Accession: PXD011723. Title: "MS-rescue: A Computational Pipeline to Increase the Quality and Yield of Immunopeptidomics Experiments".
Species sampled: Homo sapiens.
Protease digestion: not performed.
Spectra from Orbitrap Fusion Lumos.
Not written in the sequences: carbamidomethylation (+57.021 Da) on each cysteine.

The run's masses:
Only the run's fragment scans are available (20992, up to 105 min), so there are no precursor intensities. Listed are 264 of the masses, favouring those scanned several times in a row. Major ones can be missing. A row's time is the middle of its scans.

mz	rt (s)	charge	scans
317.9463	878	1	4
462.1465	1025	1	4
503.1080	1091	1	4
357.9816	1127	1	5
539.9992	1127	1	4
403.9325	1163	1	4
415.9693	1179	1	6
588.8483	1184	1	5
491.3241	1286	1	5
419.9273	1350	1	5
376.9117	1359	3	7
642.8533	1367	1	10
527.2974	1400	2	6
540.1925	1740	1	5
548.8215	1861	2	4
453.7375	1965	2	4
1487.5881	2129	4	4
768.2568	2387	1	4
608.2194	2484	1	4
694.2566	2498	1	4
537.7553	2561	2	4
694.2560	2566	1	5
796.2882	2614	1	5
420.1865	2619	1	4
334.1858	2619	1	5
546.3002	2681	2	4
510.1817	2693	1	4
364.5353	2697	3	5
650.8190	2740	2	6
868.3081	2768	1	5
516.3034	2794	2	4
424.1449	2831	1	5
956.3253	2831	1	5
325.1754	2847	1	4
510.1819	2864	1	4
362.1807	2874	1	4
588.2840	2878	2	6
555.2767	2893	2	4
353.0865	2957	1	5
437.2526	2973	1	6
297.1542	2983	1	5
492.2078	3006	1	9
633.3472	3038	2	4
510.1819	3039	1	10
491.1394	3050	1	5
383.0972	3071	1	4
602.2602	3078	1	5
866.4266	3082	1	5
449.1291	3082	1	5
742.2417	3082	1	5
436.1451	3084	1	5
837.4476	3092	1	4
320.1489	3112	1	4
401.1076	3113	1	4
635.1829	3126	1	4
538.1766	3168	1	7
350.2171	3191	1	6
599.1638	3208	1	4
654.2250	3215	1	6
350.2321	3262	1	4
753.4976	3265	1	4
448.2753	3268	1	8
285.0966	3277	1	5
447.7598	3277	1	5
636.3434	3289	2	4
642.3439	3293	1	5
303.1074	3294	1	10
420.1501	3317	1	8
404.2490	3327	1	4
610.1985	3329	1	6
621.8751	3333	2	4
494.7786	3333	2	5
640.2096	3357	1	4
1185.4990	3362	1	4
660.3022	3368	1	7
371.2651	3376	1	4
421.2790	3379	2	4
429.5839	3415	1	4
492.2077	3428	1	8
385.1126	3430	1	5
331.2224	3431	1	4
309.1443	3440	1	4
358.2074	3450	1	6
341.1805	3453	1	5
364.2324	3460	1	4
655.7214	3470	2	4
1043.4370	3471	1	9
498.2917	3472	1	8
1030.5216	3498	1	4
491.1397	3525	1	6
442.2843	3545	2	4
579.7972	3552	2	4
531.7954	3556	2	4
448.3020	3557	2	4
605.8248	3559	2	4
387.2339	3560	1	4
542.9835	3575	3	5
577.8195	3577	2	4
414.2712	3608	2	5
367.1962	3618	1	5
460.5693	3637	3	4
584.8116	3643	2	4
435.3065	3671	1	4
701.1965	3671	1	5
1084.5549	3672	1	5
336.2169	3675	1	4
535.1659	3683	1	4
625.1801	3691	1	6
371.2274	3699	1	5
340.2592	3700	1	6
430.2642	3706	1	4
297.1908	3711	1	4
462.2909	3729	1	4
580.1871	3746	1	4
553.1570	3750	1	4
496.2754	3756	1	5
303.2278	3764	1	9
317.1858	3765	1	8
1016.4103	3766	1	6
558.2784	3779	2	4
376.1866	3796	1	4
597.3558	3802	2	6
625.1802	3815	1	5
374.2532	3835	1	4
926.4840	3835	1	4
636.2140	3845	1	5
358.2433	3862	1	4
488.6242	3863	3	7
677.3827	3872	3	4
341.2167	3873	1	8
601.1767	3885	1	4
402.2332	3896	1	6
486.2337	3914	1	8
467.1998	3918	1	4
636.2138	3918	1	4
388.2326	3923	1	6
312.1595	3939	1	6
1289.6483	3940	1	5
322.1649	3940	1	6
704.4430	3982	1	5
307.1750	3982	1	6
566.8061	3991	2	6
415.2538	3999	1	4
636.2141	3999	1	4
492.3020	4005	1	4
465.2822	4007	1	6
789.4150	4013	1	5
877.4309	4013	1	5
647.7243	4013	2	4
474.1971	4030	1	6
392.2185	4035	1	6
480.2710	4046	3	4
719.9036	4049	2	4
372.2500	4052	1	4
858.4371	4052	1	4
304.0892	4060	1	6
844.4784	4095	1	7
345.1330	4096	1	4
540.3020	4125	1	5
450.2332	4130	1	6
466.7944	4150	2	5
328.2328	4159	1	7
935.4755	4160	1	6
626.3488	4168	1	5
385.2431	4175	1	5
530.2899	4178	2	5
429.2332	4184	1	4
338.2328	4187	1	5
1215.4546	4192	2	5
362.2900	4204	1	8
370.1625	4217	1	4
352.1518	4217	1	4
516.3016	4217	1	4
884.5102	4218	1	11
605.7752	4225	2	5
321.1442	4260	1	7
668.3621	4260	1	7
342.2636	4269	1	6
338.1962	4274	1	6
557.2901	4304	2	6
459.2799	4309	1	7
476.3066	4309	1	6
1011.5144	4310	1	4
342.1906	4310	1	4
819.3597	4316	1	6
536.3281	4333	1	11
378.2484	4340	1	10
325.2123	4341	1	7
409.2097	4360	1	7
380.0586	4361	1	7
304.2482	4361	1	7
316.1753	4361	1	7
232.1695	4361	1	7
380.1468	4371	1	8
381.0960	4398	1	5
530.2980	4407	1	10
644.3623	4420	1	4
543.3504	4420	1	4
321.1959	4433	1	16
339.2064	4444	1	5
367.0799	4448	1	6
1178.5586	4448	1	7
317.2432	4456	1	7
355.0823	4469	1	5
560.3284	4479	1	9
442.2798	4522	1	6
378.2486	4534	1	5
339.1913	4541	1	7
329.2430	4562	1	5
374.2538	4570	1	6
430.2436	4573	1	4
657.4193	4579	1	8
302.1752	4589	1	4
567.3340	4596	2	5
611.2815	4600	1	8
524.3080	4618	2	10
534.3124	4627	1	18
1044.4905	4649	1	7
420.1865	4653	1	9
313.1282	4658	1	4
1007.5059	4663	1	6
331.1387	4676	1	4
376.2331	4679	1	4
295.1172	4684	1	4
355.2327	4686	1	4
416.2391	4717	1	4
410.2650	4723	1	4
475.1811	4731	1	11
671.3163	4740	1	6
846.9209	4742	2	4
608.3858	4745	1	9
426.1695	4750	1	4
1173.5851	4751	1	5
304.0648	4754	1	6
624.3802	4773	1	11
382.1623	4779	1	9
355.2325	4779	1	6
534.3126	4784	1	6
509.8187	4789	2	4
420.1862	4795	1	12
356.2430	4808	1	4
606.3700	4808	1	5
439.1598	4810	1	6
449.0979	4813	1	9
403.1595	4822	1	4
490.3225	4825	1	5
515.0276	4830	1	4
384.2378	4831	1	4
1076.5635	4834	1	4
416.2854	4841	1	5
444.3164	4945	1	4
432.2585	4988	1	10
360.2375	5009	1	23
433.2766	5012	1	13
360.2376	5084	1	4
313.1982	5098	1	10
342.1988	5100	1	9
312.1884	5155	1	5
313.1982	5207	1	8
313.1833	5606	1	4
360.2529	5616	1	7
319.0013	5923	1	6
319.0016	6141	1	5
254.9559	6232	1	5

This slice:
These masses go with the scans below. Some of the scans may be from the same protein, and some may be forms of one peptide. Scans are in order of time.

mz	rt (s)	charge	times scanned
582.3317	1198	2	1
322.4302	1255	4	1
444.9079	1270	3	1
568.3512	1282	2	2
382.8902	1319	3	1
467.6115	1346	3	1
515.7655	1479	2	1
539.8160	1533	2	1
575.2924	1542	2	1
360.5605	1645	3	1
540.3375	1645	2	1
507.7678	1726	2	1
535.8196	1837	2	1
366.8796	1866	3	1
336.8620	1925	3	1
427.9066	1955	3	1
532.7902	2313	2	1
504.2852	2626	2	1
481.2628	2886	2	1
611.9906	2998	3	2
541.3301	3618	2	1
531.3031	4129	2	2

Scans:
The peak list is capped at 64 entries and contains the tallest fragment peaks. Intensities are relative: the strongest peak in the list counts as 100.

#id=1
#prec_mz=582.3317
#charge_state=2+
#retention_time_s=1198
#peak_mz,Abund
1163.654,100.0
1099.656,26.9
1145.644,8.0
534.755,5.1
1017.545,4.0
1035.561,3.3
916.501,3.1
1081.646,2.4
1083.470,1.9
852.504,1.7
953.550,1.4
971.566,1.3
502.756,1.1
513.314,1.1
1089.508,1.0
Best match: KLRDQM[Oxidation]KTK (0.90)
Source protein: Exocyst complex component 6B (EXOC6B, Q9Y2D4)
Matched peaks: [(513.314, "b4"), (852.504, "b7-CH4SO"), (916.501, "b7"), (953.550, "b8-CH4SO"), (971.566, "y8-CH4SO"), (1017.545, "b8"), (1035.561, "y8"), (1163.654, "prec")]

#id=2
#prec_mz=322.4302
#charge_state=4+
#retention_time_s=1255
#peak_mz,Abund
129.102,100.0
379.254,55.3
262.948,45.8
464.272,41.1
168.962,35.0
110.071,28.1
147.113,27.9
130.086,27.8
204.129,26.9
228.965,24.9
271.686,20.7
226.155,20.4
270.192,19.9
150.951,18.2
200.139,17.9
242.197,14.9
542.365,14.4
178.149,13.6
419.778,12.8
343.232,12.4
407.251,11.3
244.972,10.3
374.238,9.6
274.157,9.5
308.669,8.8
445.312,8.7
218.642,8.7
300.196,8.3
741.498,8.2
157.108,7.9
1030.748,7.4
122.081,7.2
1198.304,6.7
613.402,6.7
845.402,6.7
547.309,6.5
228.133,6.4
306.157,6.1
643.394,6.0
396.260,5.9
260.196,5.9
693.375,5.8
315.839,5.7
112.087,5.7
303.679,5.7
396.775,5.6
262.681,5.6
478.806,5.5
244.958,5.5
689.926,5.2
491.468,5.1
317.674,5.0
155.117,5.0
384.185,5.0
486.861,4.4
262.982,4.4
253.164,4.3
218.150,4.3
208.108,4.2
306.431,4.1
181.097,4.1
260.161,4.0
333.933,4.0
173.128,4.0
Best match: RLHGM[Oxidation]SSKNIK (0.99)
Source protein: G patch domain-containing protein 2 (GPATCH2, Q9NW75)
Matched peaks: [(110.071, "Imm-H"), (112.087, "Imm-R-NH3"), (129.102, "y1-H2O"), (130.086, "y1-NH3"), (147.113, "y1"), (204.129, "b3^2"), (242.197, "a2"), (253.164, "b2-NH3"), (260.196, "y2"), (270.192, "b2"), (306.157, "b5^2"), (306.431, "prec-CH4SO^4"), (374.238, "y3"), (379.254, "a3"), (384.185, "b7-H2O^2"), (407.251, "b3"), (464.272, "b4"), (547.309, "b5-CH4SO")]

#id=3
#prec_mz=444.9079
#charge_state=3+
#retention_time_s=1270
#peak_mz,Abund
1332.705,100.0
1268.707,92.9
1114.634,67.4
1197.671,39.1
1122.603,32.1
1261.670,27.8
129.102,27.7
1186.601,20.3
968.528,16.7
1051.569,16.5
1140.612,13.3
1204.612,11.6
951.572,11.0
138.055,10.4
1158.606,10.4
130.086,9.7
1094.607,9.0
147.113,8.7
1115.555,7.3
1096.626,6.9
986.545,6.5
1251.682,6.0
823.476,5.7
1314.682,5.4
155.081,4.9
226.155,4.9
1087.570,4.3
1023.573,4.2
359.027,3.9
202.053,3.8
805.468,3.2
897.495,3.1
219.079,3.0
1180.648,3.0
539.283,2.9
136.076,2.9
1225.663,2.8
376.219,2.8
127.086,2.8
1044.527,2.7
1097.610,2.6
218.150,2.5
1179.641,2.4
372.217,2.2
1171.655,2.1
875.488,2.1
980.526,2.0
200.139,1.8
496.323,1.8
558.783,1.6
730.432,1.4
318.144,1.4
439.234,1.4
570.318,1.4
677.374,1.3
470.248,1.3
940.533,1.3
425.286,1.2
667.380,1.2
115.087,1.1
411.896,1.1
Best match: AM[Oxidation]YKRKYSAAK (0.99)
Source protein: Large ribosomal subunit protein eL6 (RPL6, Q02878)
Matched peaks: [(129.102, "y1-H2O"), (130.086, "y1-NH3"), (136.076, "Imm-Y"), (147.113, "y1"), (155.081, "b2-CH4SO"), (200.139, "y2-H2O"), (218.150, "y2"), (219.079, "b2"), (318.144, "b3-CH4SO"), (372.217, "y9^3"), (376.219, "y4"), (439.234, "prec-NH3^3"), (470.248, "b7-H2O^2"), (539.283, "y5"), (667.380, "y6"), (730.432, "b6-CH4SO"), (805.468, "y7-H2O"), (823.476, "y7"), (951.572, "y8"), (980.526, "b8-CH4SO"), (1044.527, "b8"), (1051.569, "b9-CH4SO"), (1087.570, "a9"), (1096.626, "y9-H2O"), (1097.610, "y9-NH3"), (1114.634, "y9"), (1115.555, "b9"), (1122.603, "b10-CH4SO"), (1158.606, "a10"), (1186.601, "b10"), (1197.671, "y10-CH4SO"), (1261.670, "y10"), (1332.705, "prec")]

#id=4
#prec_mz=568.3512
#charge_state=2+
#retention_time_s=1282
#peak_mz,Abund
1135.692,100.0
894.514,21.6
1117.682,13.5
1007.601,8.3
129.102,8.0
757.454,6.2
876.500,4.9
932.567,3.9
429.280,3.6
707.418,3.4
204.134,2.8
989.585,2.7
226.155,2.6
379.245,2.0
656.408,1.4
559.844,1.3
Best match: KLHTVQPKGK (0.99)
Source protein: 26S proteasome non-ATPase regulatory subunit 4 (PSMD4, P55036) (or a close relative)
Matched peaks: [(129.102, "y1-H2O"), (204.134, "y2"), (379.245, "b3"), (429.280, "y4"), (656.408, "y6"), (707.418, "b6"), (757.454, "y7"), (876.500, "y8-H2O"), (894.514, "y8"), (932.567, "b8"), (989.585, "b9"), (1007.601, "y9"), (1135.692, "prec")]

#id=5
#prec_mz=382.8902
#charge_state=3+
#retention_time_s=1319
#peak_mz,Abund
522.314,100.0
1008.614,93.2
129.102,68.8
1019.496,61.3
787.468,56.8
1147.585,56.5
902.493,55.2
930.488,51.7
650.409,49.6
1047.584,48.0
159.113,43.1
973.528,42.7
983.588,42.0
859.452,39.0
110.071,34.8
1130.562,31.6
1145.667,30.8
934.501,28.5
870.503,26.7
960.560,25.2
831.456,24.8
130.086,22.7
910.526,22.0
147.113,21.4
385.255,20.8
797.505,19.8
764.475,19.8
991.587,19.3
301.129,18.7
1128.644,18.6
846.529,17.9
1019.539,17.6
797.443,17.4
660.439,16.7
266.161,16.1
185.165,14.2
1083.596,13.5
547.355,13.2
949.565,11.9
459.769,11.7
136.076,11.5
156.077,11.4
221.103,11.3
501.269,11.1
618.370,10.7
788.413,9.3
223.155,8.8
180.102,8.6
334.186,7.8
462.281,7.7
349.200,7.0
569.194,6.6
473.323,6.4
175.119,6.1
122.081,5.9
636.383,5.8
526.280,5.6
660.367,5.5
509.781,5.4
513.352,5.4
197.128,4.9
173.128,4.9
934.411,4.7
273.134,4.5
Best match: VLM[Oxidation]HKPLRH (0.99)
Source protein: Serine/threonine-protein kinase mTOR (MTOR, P42345)
Matched peaks: [(110.071, "Imm-H"), (156.077, "y1"), (185.165, "a2"), (522.314, "y4"), (526.280, "int. LM[Oxidation]HK"), (650.409, "y5"), (787.468, "y6"), (870.503, "y7-CH4SO"), (934.501, "y7"), (983.588, "y8-CH4SO"), (991.587, "b8"), (1047.584, "y8")]

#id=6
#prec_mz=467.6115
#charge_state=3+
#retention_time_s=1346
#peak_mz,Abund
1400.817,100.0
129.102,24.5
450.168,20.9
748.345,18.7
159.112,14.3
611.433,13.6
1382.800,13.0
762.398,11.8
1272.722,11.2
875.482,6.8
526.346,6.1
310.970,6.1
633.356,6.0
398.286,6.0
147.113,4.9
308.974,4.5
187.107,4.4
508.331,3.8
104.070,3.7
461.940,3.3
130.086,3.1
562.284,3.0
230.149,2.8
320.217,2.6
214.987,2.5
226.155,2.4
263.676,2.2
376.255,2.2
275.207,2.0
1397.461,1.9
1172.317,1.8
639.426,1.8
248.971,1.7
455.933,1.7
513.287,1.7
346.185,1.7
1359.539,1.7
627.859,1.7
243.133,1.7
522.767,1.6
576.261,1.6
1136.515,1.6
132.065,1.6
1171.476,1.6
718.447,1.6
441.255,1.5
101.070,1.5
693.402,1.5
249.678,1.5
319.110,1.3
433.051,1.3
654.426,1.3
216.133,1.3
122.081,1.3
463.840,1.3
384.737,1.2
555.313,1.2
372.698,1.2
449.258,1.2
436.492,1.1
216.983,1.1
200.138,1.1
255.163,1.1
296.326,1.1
Best match: RLKQIEEQTKK (0.99)
Source protein: Moesin (MSN, P26038)
Matched peaks: [(101.070, "Imm-Q"), (129.102, "y1-H2O"), (130.086, "y1-NH3"), (147.113, "y1"), (255.163, "b4-NH3^2"), (263.676, "b4^2"), (275.207, "y2"), (320.217, "b5^2"), (372.698, "y6-H2O^2"), (376.255, "y3"), (384.737, "b6^2"), (398.286, "b3"), (449.258, "b7^2"), (461.940, "prec-NH3^3"), (508.331, "b4-H2O"), (513.287, "b8^2"), (526.346, "b4"), (611.433, "a5"), (627.859, "b10^2"), (633.356, "y5"), (639.426, "b5"), (762.398, "y6"), (875.482, "y7"), (1400.817, "prec")]

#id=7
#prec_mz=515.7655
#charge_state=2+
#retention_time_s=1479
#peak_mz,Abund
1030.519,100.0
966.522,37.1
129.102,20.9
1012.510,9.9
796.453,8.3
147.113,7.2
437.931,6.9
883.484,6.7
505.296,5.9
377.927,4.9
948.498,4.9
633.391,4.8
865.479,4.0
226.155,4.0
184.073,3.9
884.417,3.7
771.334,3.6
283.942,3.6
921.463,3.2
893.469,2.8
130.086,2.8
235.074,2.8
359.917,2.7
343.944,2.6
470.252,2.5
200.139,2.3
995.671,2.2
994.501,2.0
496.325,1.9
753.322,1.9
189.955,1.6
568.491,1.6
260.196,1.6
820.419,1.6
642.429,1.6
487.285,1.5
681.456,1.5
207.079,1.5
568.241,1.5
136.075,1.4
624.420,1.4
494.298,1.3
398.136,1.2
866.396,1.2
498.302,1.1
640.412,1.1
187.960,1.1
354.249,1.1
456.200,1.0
Best match: M[Oxidation]SYKGSTLK (0.99)
Source protein: Folliculin-interacting protein 1 (FNIP1, Q8TF40) (or a close relative)
Matched peaks: [(129.102, "y1-H2O"), (130.086, "y1-NH3"), (136.075, "Imm-Y"), (147.113, "y1"), (207.079, "a2"), (235.074, "b2"), (260.196, "y2"), (398.136, "b3"), (487.285, "y5-H2O"), (505.296, "y5"), (633.391, "y6"), (753.322, "b7-H2O"), (771.334, "b7"), (796.453, "y7"), (820.419, "b8-CH4SO"), (865.479, "y8-H2O"), (883.484, "y8"), (884.417, "b8"), (1030.519, "prec")]

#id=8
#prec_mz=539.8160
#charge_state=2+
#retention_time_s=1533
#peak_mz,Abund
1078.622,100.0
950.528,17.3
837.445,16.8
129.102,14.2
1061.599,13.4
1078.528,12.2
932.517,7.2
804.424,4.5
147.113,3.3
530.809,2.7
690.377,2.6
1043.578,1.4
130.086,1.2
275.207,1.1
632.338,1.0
Best match: KLFNETAKK (0.99)
Source protein: Small kinetochore-associated protein (KNSTRN, Q9Y448)
Matched peaks: [(129.102, "y1-H2O"), (130.086, "y1-NH3"), (147.113, "y1"), (275.207, "y2"), (530.809, "prec-H2O^2"), (632.338, "b5"), (690.377, "y6"), (804.424, "b7"), (837.445, "y7"), (932.517, "b8"), (950.528, "y8"), (1078.622, "prec")]

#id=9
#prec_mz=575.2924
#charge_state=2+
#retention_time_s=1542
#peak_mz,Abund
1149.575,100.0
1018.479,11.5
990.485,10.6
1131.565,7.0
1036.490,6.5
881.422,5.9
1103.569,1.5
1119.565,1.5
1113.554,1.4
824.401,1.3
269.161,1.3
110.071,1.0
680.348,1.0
Best match: SPRGPGQGSGHL (0.90)
Source protein: Arf-GAP with coiled-coil, ANK repeat and PH domain-containing protein 1 (ACAP1, Q15027)
Matched peaks: [(110.071, "Imm-H"), (269.161, "y2"), (680.348, "b7"), (824.401, "b9"), (881.422, "b10"), (990.485, "a11"), (1018.479, "b11"), (1149.575, "prec")]

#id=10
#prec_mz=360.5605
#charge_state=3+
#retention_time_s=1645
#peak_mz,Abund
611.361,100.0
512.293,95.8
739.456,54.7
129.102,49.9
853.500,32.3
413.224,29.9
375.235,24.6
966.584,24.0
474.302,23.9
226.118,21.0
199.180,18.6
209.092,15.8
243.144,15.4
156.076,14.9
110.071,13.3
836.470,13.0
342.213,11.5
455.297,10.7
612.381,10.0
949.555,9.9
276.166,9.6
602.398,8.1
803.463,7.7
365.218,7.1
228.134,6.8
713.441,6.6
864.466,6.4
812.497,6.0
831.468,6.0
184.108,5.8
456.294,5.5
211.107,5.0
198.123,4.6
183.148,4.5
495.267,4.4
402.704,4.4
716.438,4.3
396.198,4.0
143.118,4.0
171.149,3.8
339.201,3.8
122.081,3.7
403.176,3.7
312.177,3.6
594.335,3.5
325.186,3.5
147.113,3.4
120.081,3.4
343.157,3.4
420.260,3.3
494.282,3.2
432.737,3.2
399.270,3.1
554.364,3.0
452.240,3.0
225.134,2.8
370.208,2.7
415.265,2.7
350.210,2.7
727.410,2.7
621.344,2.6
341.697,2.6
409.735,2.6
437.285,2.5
Best match: ILNKVVTRH (0.99)
Source protein: Calpain small subunit 1 (CAPNS1, P04632)
Matched peaks: [(110.071, "Imm-H"), (156.076, "y1"), (199.180, "a2"), (228.134, "int. LN"), (243.144, "int. NK"), (312.177, "y2"), (342.213, "int. NKV"), (396.198, "y3-NH3"), (413.224, "y3"), (455.297, "int. LNKV"), (456.294, "int. VVTR"), (494.282, "y4-H2O"), (495.267, "y4-NH3"), (512.293, "y4"), (594.335, "y5-NH3"), (611.361, "y5"), (739.456, "y6"), (836.470, "y7-NH3"), (853.500, "y7"), (949.555, "y8-NH3"), (966.584, "y8")]

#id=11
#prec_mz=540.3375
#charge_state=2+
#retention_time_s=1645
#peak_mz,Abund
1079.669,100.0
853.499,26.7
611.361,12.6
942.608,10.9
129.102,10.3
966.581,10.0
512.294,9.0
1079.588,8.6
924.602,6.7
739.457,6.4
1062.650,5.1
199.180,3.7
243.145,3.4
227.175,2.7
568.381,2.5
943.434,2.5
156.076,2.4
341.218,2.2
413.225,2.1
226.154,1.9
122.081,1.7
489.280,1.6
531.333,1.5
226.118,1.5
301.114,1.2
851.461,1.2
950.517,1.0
The same neutral mass as scan 10, at another charge and at about the same time. Recurring here: that scan's y1, y3, y4, y5, y6, y7 and y8.
Best match: ILNKVVTRH (0.99)
Source protein: Calpain small subunit 1 (CAPNS1, P04632)
Matched peaks: [(156.076, "y1"), (199.180, "a2"), (226.154, "b4-H2O^2"), (227.175, "b2"), (341.218, "b3"), (413.225, "y3"), (512.294, "y4"), (531.333, "prec-H2O^2"), (568.381, "b5"), (611.361, "y5"), (739.457, "y6"), (853.499, "y7"), (924.602, "b8"), (966.581, "y8"), (1079.669, "prec")]

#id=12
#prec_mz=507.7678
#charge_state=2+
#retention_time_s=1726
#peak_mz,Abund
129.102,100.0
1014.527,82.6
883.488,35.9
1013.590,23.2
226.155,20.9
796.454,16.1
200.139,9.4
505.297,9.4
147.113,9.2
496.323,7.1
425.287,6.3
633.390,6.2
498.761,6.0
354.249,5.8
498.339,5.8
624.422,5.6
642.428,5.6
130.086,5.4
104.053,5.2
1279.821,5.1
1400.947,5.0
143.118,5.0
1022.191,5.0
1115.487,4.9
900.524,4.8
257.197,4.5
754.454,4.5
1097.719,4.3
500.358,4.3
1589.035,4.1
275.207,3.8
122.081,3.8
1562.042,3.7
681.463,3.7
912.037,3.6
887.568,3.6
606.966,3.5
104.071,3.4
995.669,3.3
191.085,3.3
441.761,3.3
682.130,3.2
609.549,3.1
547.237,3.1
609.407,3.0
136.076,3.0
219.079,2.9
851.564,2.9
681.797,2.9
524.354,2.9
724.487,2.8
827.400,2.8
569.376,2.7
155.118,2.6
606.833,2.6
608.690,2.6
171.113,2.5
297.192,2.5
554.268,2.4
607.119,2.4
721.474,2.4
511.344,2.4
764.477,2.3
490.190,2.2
Relative to scan 7, this peptide measures about 16.00 Da lighter. Shared peaks include scan 7's y1, y5, y6, y7 and y8. Shifted by that mass: that scan's b2 to 219.079.
Best match: MSYKGSTLK (0.99)
Source protein: Folliculin-interacting protein 1 (FNIP1, Q8TF40) (or a close relative)
Matched peaks: [(104.053, "Imm-M"), (129.102, "y1-H2O"), (130.086, "y1-NH3"), (136.076, "Imm-Y"), (147.113, "y1"), (191.085, "a2"), (219.079, "b2"), (498.761, "prec-H2O^2"), (505.297, "y5"), (633.390, "y6"), (796.454, "y7"), (883.488, "y8"), (1014.527, "prec")]

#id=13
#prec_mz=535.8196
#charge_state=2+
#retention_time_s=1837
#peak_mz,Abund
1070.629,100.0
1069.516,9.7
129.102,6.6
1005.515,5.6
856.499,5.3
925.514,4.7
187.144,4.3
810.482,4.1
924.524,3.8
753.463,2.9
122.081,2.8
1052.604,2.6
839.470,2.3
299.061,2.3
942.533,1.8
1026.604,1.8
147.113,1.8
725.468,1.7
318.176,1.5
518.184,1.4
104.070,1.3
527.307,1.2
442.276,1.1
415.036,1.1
Best match: TIARPTIGNK (0.99)
Source protein: S-phase kinase-associated protein 2 (SKP2, Q13309)
Matched peaks: [(129.102, "y1-H2O"), (147.113, "y1"), (187.144, "a2"), (318.176, "y3"), (442.276, "b4"), (527.307, "prec-NH3^2"), (725.468, "a7"), (753.463, "b7"), (810.482, "b8"), (839.470, "y8-NH3"), (856.499, "y8"), (924.524, "b9"), (1070.629, "prec")]

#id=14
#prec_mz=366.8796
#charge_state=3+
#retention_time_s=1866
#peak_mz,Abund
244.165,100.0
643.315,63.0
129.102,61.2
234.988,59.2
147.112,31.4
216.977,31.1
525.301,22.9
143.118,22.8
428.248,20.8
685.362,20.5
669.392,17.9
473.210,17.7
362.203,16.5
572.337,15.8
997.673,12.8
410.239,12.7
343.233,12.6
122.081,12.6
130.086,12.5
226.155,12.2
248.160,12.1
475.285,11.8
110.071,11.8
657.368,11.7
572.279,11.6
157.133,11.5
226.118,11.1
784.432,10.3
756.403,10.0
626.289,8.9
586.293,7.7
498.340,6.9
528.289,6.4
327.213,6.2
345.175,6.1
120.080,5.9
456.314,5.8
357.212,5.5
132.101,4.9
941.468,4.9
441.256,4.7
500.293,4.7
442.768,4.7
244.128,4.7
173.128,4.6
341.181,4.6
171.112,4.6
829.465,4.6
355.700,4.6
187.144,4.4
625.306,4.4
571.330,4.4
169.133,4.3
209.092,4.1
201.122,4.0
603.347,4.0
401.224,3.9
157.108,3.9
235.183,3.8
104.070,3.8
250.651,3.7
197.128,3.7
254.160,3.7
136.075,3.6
Best match: AVRNSDLVPK (0.99)
Source protein: R3H domain-containing protein 4 (R3HDM4, Q96D70)
Matched peaks: [(129.102, "y1-H2O"), (130.086, "y1-NH3"), (143.118, "a2"), (147.112, "y1"), (171.112, "b2"), (226.155, "y2-H2O"), (244.165, "y2"), (327.213, "b3"), (343.233, "y3"), (441.256, "b4"), (456.314, "y4"), (473.210, "int. RNSD"), (500.293, "a5"), (528.289, "b5"), (625.306, "b6-H2O"), (626.289, "b6-NH3"), (643.315, "b6"), (756.403, "b7")]

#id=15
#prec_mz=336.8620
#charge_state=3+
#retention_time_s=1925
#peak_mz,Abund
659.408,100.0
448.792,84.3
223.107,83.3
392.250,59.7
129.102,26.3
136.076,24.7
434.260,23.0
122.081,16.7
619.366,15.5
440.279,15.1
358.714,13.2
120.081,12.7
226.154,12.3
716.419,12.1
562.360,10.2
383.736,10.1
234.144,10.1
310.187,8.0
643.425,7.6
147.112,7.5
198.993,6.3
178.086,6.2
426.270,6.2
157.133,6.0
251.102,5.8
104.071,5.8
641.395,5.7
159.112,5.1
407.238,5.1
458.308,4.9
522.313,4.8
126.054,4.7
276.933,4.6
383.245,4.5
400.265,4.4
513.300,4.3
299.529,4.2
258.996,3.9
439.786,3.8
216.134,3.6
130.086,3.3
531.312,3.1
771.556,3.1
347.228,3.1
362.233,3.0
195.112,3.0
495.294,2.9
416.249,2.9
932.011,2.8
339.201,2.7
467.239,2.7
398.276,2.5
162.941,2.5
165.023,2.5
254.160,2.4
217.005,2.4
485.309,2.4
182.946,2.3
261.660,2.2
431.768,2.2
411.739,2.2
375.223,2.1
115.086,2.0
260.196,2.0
Best match: VSYPKSLSK (0.99)
Source protein: Protein kinase C alpha type (PRKCA, P17252)
Matched peaks: [(129.102, "y1-H2O"), (130.086, "y1-NH3"), (136.076, "Imm-Y"), (147.112, "y1"), (159.112, "a2"), (216.134, "y2-H2O"), (234.144, "y2"), (347.228, "y3"), (411.739, "y7^2"), (416.249, "y4-H2O"), (426.270, "int. PKSL"), (434.260, "y4"), (513.300, "int. PKSLS"), (562.360, "y5"), (641.395, "y6-H2O"), (659.408, "y6")]

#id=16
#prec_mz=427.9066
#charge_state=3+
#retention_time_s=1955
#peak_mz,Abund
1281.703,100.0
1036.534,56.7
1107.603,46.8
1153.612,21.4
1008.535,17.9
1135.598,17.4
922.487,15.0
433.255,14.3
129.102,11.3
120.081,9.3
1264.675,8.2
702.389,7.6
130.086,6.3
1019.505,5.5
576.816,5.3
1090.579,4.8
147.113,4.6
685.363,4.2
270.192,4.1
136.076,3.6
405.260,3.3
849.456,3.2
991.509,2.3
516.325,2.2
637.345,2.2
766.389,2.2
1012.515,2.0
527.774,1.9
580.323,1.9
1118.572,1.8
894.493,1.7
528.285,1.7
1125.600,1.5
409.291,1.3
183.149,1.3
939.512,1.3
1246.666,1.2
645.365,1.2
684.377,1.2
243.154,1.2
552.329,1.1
Best match: RLYFGERNVK (0.99)
Source protein: Serine/threonine-protein kinase mTOR (MTOR, P42345)
Matched peaks: [(120.081, "Imm-F"), (129.102, "y1-H2O"), (130.086, "y1-NH3"), (136.076, "Imm-Y"), (147.113, "y1"), (270.192, "b2"), (405.260, "a3"), (433.255, "b3"), (516.325, "y4"), (552.329, "a4"), (580.323, "b4"), (637.345, "b5"), (645.365, "y5"), (684.377, "y6-H2O"), (685.363, "y6-NH3"), (702.389, "y6"), (766.389, "b6"), (849.456, "y7"), (894.493, "a7"), (922.487, "b7"), (1008.535, "a8"), (1012.515, "y8"), (1019.505, "b8-NH3"), (1036.534, "b8"), (1107.603, "a9"), (1118.572, "b9-NH3"), (1125.600, "y9"), (1135.598, "b9"), (1281.703, "prec")]

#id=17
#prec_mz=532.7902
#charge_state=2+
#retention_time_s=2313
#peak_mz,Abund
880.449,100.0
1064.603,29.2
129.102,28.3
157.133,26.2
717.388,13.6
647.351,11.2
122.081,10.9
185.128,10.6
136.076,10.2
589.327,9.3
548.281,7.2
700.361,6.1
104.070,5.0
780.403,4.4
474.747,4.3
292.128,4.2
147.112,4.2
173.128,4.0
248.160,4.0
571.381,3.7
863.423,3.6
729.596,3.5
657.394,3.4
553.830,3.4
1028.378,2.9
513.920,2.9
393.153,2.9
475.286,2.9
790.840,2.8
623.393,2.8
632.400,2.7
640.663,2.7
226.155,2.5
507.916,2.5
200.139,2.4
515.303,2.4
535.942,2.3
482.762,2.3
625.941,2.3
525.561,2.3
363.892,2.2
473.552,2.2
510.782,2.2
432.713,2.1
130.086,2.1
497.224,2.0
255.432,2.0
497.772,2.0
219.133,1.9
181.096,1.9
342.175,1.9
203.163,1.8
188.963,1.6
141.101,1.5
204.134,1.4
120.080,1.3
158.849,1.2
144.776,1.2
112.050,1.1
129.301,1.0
Best match: AIYQNNLTK (0.99)
Source protein: Glutathione reductase, mitochondrial (GSR, P00390)
Matched peaks: [(129.102, "y1-H2O"), (130.086, "y1-NH3"), (136.076, "Imm-Y"), (147.112, "y1"), (157.133, "a2"), (185.128, "b2"), (248.160, "y2"), (292.128, "int. YQ"), (342.175, "int. NNL"), (475.286, "y4"), (589.327, "y5"), (700.361, "y6-NH3"), (717.388, "y6"), (863.423, "y7-NH3"), (880.449, "y7")]

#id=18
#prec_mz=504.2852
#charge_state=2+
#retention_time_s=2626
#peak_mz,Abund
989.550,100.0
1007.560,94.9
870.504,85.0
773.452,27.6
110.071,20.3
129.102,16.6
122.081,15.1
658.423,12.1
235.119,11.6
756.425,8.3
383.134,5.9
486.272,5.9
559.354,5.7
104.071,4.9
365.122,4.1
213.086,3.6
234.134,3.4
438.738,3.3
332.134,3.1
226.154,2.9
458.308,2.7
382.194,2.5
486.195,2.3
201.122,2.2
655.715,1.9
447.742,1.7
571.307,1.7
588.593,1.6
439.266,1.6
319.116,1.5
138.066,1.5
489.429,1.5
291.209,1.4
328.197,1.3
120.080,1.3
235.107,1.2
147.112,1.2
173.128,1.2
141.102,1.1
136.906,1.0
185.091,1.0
Best match: HPDVTGRLL (0.99)
Source protein: S-phase kinase-associated protein 2 (SKP2, Q13309)
Matched peaks: [(110.071, "Imm-H"), (235.119, "b2"), (332.134, "b3-H2O"), (382.194, "b7^2"), (438.738, "b8^2"), (458.308, "y4"), (559.354, "y5"), (658.423, "y6"), (756.425, "y7-NH3"), (773.452, "y7"), (870.504, "y8"), (1007.560, "prec")]

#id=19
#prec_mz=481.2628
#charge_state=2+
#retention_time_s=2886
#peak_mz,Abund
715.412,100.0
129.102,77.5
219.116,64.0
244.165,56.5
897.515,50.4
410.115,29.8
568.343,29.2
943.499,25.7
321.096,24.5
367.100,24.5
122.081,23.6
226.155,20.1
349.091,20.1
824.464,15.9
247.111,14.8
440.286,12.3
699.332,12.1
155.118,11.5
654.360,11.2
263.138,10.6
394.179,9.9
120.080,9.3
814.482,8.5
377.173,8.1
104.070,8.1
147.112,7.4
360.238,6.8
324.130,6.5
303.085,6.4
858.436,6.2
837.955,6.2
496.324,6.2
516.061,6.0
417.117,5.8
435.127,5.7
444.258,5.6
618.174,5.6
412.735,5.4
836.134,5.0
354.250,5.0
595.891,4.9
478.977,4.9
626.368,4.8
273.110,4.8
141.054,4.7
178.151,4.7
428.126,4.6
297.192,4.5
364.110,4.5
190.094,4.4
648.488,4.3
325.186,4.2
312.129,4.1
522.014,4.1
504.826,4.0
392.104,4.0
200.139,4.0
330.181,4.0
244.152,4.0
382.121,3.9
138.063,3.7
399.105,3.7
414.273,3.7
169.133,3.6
Best match: M[Oxidation]VFGAPVPK (0.99)
Source protein: Structural maintenance of chromosomes flexible hinge domain-containing protein 1 (SMCHD1, A6NHR9)
Matched peaks: [(120.080, "Imm-F"), (129.102, "y1-H2O"), (147.112, "y1"), (219.116, "a2"), (226.155, "y2-H2O"), (244.165, "y2"), (247.111, "b2"), (325.186, "int. GAPV"), (330.181, "b3-CH4SO"), (394.179, "b3"), (440.286, "y4"), (568.343, "y6"), (654.360, "b7-CH4SO"), (715.412, "y7"), (814.482, "y8")]

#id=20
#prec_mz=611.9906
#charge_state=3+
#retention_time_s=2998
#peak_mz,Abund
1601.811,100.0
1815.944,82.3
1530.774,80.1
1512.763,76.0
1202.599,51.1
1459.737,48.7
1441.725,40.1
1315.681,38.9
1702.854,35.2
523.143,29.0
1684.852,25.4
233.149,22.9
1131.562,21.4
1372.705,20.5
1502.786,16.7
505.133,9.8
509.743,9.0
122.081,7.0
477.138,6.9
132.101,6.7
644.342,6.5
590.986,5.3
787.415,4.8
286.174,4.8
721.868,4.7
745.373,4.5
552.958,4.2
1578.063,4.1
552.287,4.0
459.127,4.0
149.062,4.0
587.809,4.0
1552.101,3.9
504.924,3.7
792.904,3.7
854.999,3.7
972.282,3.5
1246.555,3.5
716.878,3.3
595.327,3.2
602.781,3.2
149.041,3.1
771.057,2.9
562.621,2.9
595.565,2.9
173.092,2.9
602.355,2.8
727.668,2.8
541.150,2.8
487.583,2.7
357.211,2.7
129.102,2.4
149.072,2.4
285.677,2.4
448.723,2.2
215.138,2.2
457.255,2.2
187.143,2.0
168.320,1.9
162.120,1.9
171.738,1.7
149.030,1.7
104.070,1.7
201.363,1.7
Best match: SPRGPGQGSGHLAIGSAATL (0.99)
Source protein: Arf-GAP with coiled-coil, ANK repeat and PH domain-containing protein 1 (ACAP1, Q15027)
Matched peaks: [(132.101, "y1"), (173.092, "int. AT"), (215.138, "y2-H2O"), (233.149, "y2"), (286.174, "y3-H2O"), (357.211, "y4-H2O"), (509.743, "b11^2"), (552.287, "b6"), (1131.562, "b12"), (1202.599, "b13"), (1315.681, "b14"), (1372.705, "b15"), (1441.725, "b16-H2O"), (1459.737, "b16"), (1502.786, "a17"), (1512.763, "b17-H2O"), (1530.774, "b17"), (1601.811, "b18"), (1684.852, "b19-H2O"), (1702.854, "b19")]

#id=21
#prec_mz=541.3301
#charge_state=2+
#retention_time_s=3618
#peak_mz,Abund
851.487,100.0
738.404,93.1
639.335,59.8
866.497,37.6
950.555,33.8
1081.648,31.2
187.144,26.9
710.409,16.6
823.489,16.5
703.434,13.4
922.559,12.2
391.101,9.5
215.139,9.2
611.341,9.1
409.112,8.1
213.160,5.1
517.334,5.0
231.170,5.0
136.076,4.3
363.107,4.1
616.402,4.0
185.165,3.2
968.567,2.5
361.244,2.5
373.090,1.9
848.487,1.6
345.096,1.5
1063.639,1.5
Best match: FRTPHVLVL (0.99)
Source protein: Multifunctional protein CAD (CAD, P27708)
Matched peaks: [(213.160, "y2-H2O"), (231.170, "y2"), (611.341, "a5"), (639.335, "b5"), (710.409, "a6"), (738.404, "b6"), (823.489, "a7"), (851.487, "b7"), (922.559, "a8"), (950.555, "b8"), (1081.648, "prec")]

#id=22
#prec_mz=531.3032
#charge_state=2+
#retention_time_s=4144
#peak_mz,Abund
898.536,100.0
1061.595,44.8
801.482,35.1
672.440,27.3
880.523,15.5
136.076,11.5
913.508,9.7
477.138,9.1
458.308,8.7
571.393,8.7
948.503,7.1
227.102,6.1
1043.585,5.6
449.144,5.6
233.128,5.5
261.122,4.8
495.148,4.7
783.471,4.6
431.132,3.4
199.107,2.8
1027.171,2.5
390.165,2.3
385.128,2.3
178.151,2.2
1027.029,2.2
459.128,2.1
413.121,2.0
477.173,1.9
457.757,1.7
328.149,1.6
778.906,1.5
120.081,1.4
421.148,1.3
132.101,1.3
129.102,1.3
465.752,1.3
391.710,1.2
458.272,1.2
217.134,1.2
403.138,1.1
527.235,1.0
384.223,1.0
Best match: YPETLGRLL (0.99)
Source protein: SEC14-like protein 1 (SEC14L1, Q92503) (or a close relative)
Matched peaks: [(132.101, "y1"), (136.076, "Imm-Y"), (199.107, "int. PE-CO"), (227.102, "int. PE"), (233.128, "a2"), (261.122, "b2"), (328.149, "int. PET"), (390.165, "b3"), (458.308, "y4"), (465.752, "b8^2"), (571.393, "y5"), (672.440, "y6"), (783.471, "y7-H2O"), (801.482, "y7"), (880.523, "y8-H2O"), (898.536, "y8"), (1061.595, "prec")]

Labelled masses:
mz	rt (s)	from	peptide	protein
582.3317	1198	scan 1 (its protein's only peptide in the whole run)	KLRDQM[Oxidation]KTK	EXOC6B (rests on one peptide)
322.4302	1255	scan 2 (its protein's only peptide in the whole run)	RLHGM[Oxidation]SSKNIK	GPATCH2 (rests on one peptide)
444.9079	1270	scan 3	AM[Oxidation]YKRKYSAAK	RPL6
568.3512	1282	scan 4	KLHTVQPKGK	PSMD4 (or a close relative)
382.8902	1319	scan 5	VLM[Oxidation]HKPLRH	MTOR
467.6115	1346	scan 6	RLKQIEEQTKK	MSN
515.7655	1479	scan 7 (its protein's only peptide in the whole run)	M[Oxidation]SYKGSTLK	FNIP1 (or a close relative) (rests on one peptide)
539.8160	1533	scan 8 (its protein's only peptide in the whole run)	KLFNETAKK	KNSTRN (rests on one peptide)
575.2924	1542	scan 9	SPRGPGQGSGHL	ACAP1
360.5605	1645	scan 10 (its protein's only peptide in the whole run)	ILNKVVTRH	CAPNS1 (rests on one peptide)
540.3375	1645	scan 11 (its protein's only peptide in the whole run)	ILNKVVTRH	CAPNS1 (rests on one peptide)
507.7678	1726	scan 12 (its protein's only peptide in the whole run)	MSYKGSTLK	FNIP1 (or a close relative) (rests on one peptide)
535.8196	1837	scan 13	TIARPTIGNK	SKP2
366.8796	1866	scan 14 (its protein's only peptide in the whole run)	AVRNSDLVPK	R3HDM4 (rests on one peptide)
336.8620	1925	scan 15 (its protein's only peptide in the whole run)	VSYPKSLSK	PRKCA (rests on one peptide)
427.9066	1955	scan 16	RLYFGERNVK	MTOR
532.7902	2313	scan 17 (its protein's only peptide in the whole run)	AIYQNNLTK	GSR (rests on one peptide)
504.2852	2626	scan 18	HPDVTGRLL	SKP2
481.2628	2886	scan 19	M[Oxidation]VFGAPVPK	SMCHD1
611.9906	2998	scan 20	SPRGPGQGSGHLAIGSAATL	ACAP1
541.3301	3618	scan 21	FRTPHVLVL	CAD
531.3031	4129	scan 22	YPETLGRLL	SEC14L1 (or a close relative)

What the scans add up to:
- Scans 5 and 16: 2 peptides of Serine/threonine-protein kinase mTOR (MTOR, P42345). These scans cover residues 546-554 and 2036-2045 of its 2549 residues.
- Scans 9 and 20: 2 peptides of Arf-GAP with coiled-coil, ANK repeat and PH domain-containing protein 1 (ACAP1, Q15027). These scans cover residues 371-390 of its 740 residues.
- Scans 13 and 18: 2 peptides of S-phase kinase-associated protein 2 (SKP2, Q13309). These scans cover residues 148-156 and 395-404 of its 424 residues.